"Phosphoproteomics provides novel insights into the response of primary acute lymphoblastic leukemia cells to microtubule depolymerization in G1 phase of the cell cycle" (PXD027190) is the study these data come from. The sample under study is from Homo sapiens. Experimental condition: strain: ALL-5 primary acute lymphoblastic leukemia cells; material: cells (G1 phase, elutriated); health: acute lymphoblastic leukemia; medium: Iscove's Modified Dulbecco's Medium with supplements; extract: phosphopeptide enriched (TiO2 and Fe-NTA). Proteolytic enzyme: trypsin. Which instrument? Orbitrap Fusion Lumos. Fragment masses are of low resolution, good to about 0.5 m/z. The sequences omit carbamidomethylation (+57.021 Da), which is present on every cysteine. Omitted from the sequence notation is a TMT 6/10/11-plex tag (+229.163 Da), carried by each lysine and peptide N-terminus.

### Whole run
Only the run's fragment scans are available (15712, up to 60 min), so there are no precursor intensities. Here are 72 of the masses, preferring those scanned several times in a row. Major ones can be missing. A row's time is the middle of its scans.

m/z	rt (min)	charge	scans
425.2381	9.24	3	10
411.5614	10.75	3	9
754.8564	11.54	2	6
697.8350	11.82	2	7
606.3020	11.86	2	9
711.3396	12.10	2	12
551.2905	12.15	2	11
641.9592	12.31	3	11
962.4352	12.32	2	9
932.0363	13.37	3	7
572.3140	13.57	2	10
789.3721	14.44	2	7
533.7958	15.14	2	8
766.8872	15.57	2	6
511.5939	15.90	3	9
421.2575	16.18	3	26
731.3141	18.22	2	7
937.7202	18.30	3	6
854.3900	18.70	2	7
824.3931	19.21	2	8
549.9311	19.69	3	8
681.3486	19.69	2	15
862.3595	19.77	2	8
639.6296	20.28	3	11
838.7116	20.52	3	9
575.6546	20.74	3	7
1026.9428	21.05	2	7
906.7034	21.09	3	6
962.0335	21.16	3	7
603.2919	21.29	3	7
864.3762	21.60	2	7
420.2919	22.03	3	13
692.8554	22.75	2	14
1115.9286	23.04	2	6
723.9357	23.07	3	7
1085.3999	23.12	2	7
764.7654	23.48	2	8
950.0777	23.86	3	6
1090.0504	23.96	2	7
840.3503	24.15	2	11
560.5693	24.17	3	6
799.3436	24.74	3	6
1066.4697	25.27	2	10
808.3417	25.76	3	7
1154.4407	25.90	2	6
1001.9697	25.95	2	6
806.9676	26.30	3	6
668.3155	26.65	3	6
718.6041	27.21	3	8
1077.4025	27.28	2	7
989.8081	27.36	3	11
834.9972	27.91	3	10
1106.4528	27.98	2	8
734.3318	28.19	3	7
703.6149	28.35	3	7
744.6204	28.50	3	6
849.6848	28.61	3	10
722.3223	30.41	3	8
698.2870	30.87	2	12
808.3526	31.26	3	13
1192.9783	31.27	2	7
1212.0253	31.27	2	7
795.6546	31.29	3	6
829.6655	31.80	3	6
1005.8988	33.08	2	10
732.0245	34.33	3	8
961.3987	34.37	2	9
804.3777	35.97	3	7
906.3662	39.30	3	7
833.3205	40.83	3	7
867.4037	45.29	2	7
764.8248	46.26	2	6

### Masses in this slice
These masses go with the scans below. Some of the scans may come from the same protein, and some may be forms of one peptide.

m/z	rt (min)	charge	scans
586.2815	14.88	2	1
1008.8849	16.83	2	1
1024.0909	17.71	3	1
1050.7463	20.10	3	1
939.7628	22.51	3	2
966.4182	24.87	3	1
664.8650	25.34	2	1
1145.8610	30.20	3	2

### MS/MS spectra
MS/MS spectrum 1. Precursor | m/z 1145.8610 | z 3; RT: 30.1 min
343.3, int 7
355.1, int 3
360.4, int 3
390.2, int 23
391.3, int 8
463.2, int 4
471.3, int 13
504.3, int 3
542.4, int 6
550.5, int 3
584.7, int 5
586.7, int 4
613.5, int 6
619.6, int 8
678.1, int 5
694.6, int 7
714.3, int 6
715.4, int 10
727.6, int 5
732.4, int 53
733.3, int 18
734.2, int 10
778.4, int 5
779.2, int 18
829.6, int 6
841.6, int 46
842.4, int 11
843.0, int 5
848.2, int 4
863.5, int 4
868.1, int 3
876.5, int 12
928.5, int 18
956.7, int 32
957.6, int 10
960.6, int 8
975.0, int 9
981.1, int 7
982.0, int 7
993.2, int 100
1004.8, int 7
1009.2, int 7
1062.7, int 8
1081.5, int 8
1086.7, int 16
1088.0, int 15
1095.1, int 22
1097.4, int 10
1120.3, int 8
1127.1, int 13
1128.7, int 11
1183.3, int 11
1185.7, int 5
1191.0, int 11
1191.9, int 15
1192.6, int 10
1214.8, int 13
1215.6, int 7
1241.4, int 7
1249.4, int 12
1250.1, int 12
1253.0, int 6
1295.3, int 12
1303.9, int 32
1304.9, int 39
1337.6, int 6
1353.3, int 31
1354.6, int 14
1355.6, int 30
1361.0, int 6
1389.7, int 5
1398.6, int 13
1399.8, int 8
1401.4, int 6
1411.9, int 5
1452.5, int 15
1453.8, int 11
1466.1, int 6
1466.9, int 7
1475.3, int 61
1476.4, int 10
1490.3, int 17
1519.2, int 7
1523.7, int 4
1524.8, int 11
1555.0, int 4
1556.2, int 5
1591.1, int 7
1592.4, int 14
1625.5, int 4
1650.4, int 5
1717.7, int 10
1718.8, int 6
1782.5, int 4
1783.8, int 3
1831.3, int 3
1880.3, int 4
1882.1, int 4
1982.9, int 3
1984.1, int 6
First choice: LQAALDDEEAGGRPAMEPGNGS(ph)LDLGGDSAGR
Reliability: confident
Runners-up: n/a
Matched peaks: 343.3 b1 | 390.2 y4 | 391.3 y4 isotope | 471.3 b2 | 542.4 b3 | 613.5 b4 | 714.3 y8-H2O | 715.4 y8-NH3 | 732.4 y8 | 733.3 y8 isotope | 841.6 b6 | 842.4 b6 isotope | 956.7 b7 | 957.6 b7 isotope | 960.6 y10 | 1062.7 y23-H3PO4 2+ | 1086.7 y12-H3PO4 | 1191.9 y25-H3PO4 2+ | 1214.8 b9 | 1249.4 y26-H3PO4 2+ | 1295.3 b23 2+ | 1303.9 b24-H3PO4 2+ | 1337.6 y14-H2O | 1354.6 y15-H3PO4 | 1355.6 y14 | 1398.6 y29-H3PO4 2+ | 1452.5 y15 | 1523.7 b28 2+ | 1783.8 y18 | 1984.1 b17

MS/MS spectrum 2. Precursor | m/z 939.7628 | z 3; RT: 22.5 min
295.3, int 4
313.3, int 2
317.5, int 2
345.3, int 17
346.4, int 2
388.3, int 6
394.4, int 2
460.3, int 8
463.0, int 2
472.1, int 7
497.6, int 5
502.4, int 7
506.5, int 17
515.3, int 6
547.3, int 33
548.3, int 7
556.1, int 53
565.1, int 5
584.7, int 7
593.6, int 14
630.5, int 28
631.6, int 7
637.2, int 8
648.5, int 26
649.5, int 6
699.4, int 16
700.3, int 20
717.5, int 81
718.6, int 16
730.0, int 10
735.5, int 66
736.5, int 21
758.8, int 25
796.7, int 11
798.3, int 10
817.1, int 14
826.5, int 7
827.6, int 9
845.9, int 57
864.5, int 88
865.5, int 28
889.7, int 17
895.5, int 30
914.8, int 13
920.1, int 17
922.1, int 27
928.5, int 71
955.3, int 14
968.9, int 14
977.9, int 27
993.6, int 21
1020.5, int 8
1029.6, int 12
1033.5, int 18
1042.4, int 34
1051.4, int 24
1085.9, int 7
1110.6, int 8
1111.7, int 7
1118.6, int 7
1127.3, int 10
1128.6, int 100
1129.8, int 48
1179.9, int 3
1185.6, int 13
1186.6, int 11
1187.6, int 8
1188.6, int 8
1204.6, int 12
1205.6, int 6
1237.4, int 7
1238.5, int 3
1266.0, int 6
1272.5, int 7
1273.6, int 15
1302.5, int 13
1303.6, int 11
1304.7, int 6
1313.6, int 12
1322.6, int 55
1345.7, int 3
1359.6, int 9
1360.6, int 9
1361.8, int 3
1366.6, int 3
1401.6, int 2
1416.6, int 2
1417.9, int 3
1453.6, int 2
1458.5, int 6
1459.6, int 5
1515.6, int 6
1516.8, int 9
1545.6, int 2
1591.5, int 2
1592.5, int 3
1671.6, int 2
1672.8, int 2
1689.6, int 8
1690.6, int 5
First choice: SANQSPQSVGSSGVDS(ph)GVESTSDGLR
Reliability: confident
Runners-up: n/a
Matched peaks: 345.3 y3 | 388.3 b2 | 460.3 y4 | 502.4 b3 | 547.3 y5 | 548.3 y5 isotope | 630.5 b4 | 631.6 b4 isotope | 648.5 y6 | 649.5 y6 isotope | 699.4 b5-H2O | 717.5 b5 | 718.6 b5 isotope | 730.0 y14 2+ | 735.5 y7 | 736.5 y7 isotope | 758.8 b14 2+ | 796.7 y17-H3PO4 2+ | 817.1 y16 2+ | 864.5 y8 | 865.5 y8 isotope | 889.7 y19-H3PO4 2+ | 977.9 b18 2+ | 1020.5 y10 | 1029.6 b8 | 1042.4 b19 2+ | 1051.4 y21 2+ | 1110.6 b9-H2O | 1127.3 b21-H2O 2+ | 1128.6 b9 | 1185.6 b10 | 1186.6 b10 isotope | 1187.6 y11 | 1204.6 y12-H3PO4 | 1205.6 y12-H3PO4 isotope | 1302.5 y12 | 1303.6 y12 isotope | 1359.6 b12 | 1360.6 b12 isotope | 1401.6 y13 | 1416.6 b13

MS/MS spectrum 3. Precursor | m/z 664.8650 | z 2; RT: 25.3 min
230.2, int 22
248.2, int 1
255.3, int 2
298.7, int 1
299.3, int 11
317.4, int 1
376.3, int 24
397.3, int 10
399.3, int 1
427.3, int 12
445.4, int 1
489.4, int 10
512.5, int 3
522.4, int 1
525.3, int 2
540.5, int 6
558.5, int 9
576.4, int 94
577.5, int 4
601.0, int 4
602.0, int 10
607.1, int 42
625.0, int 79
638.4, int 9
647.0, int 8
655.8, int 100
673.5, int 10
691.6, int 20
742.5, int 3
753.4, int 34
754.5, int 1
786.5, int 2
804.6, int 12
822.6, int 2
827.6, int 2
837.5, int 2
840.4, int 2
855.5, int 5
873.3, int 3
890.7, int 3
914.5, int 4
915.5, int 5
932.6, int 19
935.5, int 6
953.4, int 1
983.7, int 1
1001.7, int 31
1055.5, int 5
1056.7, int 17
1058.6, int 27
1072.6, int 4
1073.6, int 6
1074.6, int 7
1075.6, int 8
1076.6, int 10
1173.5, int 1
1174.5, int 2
First choice: S(ph)QLDSLK
Reliability: confident
Runners-up: n/a
Matched peaks: 376.3 y1 | 397.3 b1 | 427.3 b2-H3PO4 | 489.4 y2 | 525.3 b2 | 540.5 b3-H3PO4 | 558.5 y3-H2O | 576.4 y3 | 577.5 y3 isotope | 638.4 b3 | 655.8 precursor-H2O 2+ | 673.5 y4-H2O | 691.6 y4 | 742.5 b5-H3PO4 | 753.4 b4 | 754.5 b4 isotope | 804.6 y5 | 840.4 b5 | 855.5 b6-H3PO4 | 914.5 y6-H2O | 915.5 y6-NH3 | 932.6 y6 | 935.5 b6-H2O

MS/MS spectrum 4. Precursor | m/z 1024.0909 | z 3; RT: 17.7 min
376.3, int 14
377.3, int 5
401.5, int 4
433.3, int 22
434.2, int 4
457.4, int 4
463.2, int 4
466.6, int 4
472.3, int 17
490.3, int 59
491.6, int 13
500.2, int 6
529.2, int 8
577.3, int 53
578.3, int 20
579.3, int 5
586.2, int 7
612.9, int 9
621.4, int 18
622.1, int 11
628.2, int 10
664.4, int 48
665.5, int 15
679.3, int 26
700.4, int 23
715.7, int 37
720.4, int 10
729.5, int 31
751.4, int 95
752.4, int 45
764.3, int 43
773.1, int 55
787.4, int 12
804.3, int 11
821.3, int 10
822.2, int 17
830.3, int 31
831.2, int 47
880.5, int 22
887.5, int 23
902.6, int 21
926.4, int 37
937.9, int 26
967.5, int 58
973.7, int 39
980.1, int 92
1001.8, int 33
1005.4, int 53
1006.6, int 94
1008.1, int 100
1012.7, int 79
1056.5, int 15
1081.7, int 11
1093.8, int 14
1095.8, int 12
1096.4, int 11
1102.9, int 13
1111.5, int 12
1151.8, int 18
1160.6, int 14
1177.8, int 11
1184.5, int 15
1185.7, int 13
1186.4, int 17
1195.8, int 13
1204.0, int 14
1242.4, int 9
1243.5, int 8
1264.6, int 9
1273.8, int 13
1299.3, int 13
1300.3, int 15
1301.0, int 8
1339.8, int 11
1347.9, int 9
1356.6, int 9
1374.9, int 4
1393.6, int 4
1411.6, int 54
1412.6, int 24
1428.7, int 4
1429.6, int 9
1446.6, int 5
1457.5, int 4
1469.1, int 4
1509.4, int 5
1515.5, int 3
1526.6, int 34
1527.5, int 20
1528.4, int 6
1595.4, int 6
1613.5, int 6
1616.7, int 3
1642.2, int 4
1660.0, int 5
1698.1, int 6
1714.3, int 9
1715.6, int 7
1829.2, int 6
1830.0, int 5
First choice: GGGAGGNSDS(ph)DNLDSTDCNSESSSGGK
Reliability: likely
Runners-up: GGGAGGNS(ph)DSDNLDSTDCNSESSSGGK (unlikely)
The peaks do not settle the modification site.
Matched peaks (top candidate): 376.3 y1 | 377.3 y1 isotope | 433.3 y2 | 434.2 y2 isotope | 472.3 b4 | 490.3 y3 | 529.2 b5 | 577.3 y4 | 578.3 y4 isotope | 586.2 b6 | 621.4 y10 2+ | 664.4 y5 | 665.5 y5 isotope | 700.4 b7 | 729.5 y12 2+ | 751.4 y6 | 752.4 y6 isotope | 764.3 b14 2+ | 773.1 y13 2+ | 787.4 b8 | 821.3 y14-H2O 2+ | 830.3 y14 2+ | 880.5 y7 | 967.5 y8 | 1001.8 y17 2+ | 1095.8 b20 2+ | 1111.5 b21-H3PO4 2+ | 1160.6 b21 2+ | 1184.5 b11 | 1185.7 b11 isotope | 1186.4 y20 2+ | 1204.0 b22 2+ | 1300.3 y23 2+ | 1347.9 b26 2+ | 1356.6 y11 | 1393.6 b13-H2O | 1411.6 b13 | 1412.6 b13 isotope | 1428.7 b14-H3PO4 | 1457.5 y12 | 1526.6 b14 | 1527.5 b14 isotope | 1616.7 b16-H3PO4

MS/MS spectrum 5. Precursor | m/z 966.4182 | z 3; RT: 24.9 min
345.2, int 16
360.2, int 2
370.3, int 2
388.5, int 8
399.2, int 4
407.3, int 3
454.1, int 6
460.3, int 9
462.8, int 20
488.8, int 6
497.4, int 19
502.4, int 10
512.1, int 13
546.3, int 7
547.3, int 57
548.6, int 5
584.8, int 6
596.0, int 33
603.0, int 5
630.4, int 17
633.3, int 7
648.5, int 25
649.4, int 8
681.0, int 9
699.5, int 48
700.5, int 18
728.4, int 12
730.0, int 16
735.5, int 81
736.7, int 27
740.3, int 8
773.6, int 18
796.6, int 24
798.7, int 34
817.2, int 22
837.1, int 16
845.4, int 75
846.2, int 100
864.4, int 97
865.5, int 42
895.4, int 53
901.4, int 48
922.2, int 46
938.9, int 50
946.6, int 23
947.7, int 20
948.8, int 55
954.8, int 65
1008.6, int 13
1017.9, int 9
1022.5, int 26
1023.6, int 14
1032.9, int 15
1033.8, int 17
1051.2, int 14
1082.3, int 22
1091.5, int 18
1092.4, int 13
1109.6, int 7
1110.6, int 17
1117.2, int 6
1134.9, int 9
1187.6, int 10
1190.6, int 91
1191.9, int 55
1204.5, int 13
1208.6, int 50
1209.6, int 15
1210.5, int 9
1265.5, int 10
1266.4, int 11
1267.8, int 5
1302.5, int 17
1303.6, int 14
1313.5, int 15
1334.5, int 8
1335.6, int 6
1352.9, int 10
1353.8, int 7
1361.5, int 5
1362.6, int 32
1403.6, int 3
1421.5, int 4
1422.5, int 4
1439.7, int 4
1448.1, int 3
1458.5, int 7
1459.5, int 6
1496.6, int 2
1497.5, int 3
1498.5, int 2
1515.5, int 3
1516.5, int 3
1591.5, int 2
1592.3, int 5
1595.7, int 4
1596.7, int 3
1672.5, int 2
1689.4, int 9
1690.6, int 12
Compared with scan 2, the neutral mass is about 79.97 Da heavier. Shared peaks include that scan's y6, y7, y8, y11, y12, y14 2+, y16 2+ and y21 2+. Moved by the same mass: that scan's b8 to 1109.6, b9 to 1208.6, b10 to 1265.5, b12 to 1439.7, b13 to 1496.6.
First choice: SANQS(ph)PQSVGSSGVDS(ph)GVESTSDGLR
Reliability: confident
Runners-up: n/a
Matched peaks: 345.2 y3 | 360.2 a2 | 370.3 b2-H2O | 460.3 y4 | 502.4 b3 | 547.3 y5 | 603.0 y12-H3PO4 2+ | 630.4 b4 | 648.5 y6 | 649.4 y6 isotope | 681.0 y14-H3PO4 2+ | 699.5 b5-H3PO4 | 700.5 b5-H3PO4 isotope | 730.0 y14 2+ | 735.5 y7 | 736.7 y7 isotope | 773.6 y15 2+ | 796.6 y17-H3PO4 2+ | 798.7 b14 2+ | 817.2 y16 2+ | 845.4 y17 2+ | 864.4 y8 | 865.5 y8 isotope | 895.4 y18 2+ | 938.9 y19 2+ | 1008.6 b18-H2O 2+ | 1017.9 b18 2+ | 1022.5 b7 | 1023.6 b7 isotope | 1032.9 b19-H3PO4 2+ | 1051.2 y21 2+ | 1082.3 b19 2+ | 1091.5 b8-H2O | 1109.6 b8 | 1110.6 b9-H3PO4 | 1134.9 y22 2+ | 1187.6 y11 | 1190.6 b9-H2O | 1204.5 y12-H3PO4 | 1208.6 b9 | 1209.6 b9 isotope | 1265.5 b10 | 1302.5 y12 | 1303.6 y12 isotope | 1422.5 b12-NH3 | 1439.7 b12 | 1458.5 y14 | 1459.5 y14 isotope | 1496.6 b13 | 1595.7 b14 | 1596.7 b14 isotope

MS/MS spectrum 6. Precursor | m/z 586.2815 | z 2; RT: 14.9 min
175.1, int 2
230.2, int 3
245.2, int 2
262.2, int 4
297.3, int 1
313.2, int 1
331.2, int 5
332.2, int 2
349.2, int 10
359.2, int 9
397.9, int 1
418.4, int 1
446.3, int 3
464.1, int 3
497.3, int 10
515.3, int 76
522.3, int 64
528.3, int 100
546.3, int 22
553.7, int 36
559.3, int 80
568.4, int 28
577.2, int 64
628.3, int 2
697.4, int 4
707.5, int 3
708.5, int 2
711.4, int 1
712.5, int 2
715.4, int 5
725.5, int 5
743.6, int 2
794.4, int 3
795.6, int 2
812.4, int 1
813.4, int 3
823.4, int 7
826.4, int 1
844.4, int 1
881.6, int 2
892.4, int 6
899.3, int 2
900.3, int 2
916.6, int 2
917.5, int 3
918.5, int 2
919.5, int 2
First choice: ESS(ph)PLSSR
Reliability: confident
Runners-up: n/a
Matched peaks: 175.1 y1 | 245.2 y2-NH3 | 262.2 y2 | 349.2 y3 | 359.2 b1 | 446.3 b2 | 515.3 b3-H3PO4 | 559.3 y5 | 577.2 precursor-H2O 2+ | 628.3 y6-H3PO4 | 715.4 y7-H3PO4 | 725.5 b5-H3PO4 | 812.4 b6-H3PO4 | 813.4 y7 | 823.4 b5 | 892.4 b6-H2O

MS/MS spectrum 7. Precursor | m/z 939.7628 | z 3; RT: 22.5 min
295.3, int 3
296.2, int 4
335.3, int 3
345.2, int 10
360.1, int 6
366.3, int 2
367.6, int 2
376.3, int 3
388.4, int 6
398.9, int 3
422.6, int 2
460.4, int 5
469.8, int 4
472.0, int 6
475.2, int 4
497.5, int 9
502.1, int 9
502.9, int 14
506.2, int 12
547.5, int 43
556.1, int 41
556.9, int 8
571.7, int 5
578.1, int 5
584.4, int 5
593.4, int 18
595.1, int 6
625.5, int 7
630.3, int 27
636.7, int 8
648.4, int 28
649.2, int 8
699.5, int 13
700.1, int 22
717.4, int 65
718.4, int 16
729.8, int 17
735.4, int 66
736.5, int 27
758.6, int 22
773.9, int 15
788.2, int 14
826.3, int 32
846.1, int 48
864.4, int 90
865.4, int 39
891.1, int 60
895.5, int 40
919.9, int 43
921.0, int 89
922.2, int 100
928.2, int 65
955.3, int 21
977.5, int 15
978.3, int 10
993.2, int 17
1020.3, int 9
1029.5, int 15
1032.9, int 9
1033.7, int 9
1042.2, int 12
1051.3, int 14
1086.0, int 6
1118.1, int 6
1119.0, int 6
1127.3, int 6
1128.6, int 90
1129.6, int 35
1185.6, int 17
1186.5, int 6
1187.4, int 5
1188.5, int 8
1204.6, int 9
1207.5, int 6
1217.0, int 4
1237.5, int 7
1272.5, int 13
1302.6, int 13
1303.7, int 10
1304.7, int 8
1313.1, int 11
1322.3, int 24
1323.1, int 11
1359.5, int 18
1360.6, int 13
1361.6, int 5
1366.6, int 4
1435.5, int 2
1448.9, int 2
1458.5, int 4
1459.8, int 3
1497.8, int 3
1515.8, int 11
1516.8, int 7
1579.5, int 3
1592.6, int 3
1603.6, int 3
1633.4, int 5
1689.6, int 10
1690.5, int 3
Same precursor as scan 2 and at about the same time. Recurring here: scan 2's y5, y6, y7, y8, y10, y12, y14 2+ and y21 2+.
First choice: SANQSPQSVGSSGVDS(ph)GVESTSDGLR
Reliability: confident
Runners-up: n/a
Matched peaks: 345.2 y3 | 360.1 a2 | 388.4 b2 | 460.4 y4 | 547.5 y5 | 593.4 b10 2+ | 630.3 b4 | 648.4 y6 | 649.2 y6 isotope | 699.5 b5-H2O | 700.1 b13-H2O 2+ | 717.4 b5 | 718.4 b5 isotope | 729.8 y14 2+ | 735.4 y7 | 736.5 y7 isotope | 758.6 b14 2+ | 864.4 y8 | 865.4 y8 isotope | 928.2 b17 2+ | 977.5 b18 2+ | 993.2 b19-H3PO4 2+ | 1020.3 y10 | 1029.5 b8 | 1032.9 b19-H2O 2+ | 1042.2 b19 2+ or y21-H2O 2+ | 1051.3 y21 2+ | 1128.6 b9 | 1129.6 b9 isotope | 1185.6 b10 | 1186.5 b10 isotope | 1188.5 b23-H3PO4 2+ | 1204.6 y12-H3PO4 | 1272.5 b11 | 1302.6 y12 | 1303.7 y12 isotope | 1313.1 b25-H2O 2+ | 1322.3 b25 2+ | 1359.5 b12 | 1360.6 b12 isotope | 1458.5 y14 | 1497.8 b14-H2O | 1515.8 b14 | 1516.8 b14 isotope | 1689.6 y17 | 1690.5 y17 isotope

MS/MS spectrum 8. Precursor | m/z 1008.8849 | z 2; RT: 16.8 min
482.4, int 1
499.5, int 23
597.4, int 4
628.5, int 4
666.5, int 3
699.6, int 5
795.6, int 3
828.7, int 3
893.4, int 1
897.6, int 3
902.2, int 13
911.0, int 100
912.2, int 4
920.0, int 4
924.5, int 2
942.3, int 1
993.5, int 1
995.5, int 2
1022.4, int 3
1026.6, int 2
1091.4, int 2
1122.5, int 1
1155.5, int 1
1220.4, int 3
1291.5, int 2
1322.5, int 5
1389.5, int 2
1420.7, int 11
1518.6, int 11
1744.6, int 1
First choice: no peptide assigned

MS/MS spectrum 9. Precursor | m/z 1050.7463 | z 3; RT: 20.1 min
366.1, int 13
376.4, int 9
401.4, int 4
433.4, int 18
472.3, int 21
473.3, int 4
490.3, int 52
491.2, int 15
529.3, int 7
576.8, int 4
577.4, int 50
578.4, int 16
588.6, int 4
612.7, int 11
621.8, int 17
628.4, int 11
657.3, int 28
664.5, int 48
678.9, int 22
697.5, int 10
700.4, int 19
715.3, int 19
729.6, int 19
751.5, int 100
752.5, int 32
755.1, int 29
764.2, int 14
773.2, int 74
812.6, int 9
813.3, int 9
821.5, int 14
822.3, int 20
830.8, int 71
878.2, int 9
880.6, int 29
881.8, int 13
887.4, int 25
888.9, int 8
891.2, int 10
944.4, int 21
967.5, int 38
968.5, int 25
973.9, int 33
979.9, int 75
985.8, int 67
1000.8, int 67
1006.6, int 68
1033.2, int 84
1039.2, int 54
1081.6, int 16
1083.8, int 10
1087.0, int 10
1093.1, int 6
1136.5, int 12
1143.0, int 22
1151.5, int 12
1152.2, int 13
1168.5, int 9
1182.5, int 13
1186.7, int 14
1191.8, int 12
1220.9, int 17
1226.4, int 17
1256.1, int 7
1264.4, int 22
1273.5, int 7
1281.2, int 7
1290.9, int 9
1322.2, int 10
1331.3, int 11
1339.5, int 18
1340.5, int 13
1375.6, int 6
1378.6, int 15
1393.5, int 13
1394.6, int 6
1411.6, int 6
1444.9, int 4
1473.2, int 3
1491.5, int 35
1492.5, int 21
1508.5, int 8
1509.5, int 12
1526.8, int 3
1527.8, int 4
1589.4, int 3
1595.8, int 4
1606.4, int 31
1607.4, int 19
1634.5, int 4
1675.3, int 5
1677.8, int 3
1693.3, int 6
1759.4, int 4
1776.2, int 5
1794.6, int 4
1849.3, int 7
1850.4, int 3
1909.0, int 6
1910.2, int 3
First choice: GGGAGGNS(ph)DS(ph)DNLDSTDCNSESSSGGK
Reliability: likely
Runners-up: GGGAGGNS(ph)DSDNLDS(ph)TDCNSESSSGGK (unlikely); GGGAGGNSDS(ph)DNLDS(ph)TDCNSESSSGGK (unlikely)
The peaks do not settle the modification site.
Matched peaks (top candidate): 376.4 y1 or y6 2+ | 401.4 b3 | 433.4 y2 | 472.3 b4 | 490.3 y3 | 491.2 y3 isotope | 529.3 b5 | 577.4 y4 | 578.4 y4 isotope | 664.5 y5 | 678.9 y11 2+ | 697.5 b13-H3PO4 2+ | 700.4 b7 | 729.6 y12 2+ | 751.5 y6 | 752.5 y6 isotope | 755.1 b14-H3PO4 2+ | 773.2 y13 2+ | 821.5 y14-H2O 2+ | 830.8 y14 2+ | 880.6 y7 | 881.8 y7 isotope | 887.4 y15 2+ | 888.9 b16-H2O 2+ | 944.4 y16 2+ | 967.5 y8 | 968.5 y8 isotope | 1081.6 y9 | 1087.0 b20-H3PO4 2+ | 1151.5 b21-H3PO4 2+ | 1226.4 y20 2+ | 1264.4 b11 | 1290.9 y23-H3PO4 2+ | 1322.2 b24-H2O 2+ | 1375.6 y24 2+ | 1378.6 b12 | 1393.5 b13-H3PO4 | 1394.6 b13-H3PO4 isotope | 1491.5 b13 | 1492.5 b13 isotope | 1508.5 b14-H3PO4 | 1589.4 b14-NH3 | 1595.8 b15-H3PO4 | 1606.4 b14 | 1607.4 b14 isotope | 1794.6 b16

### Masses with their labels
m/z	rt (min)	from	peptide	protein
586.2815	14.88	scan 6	ESS(ph)PLSSR	LPIN1
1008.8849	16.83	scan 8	unknown	-
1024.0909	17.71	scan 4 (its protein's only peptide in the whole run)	GGGAGGNSDS(ph)DNLDSTDCNSESSSGGK (site uncertain)	ANKHD1 (rests on one peptide)
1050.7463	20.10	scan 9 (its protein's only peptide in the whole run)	GGGAGGNS(ph)DS(ph)DNLDSTDCNSESSSGGK (site uncertain)	ANKHD1 (rests on one peptide)
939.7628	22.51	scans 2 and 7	SANQSPQSVGSSGVDS(ph)GVESTSDGLR	LPIN1
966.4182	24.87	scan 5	SANQS(ph)PQSVGSSGVDS(ph)GVESTSDGLR	LPIN1
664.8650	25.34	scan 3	S(ph)QLDSLK	LPIN1
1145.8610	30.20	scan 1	LQAALDDEEAGGRPAMEPGNGS(ph)LDLGGDSAGR	HNRNPU

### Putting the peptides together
- Scans 2, 3, 5, 6 and 7: 3 peptides of Phosphatidate phosphatase LPIN1 (LPIN1, Q14693). These scans cover residues 162-168, 292-299 and 434-459 of its 890 residues.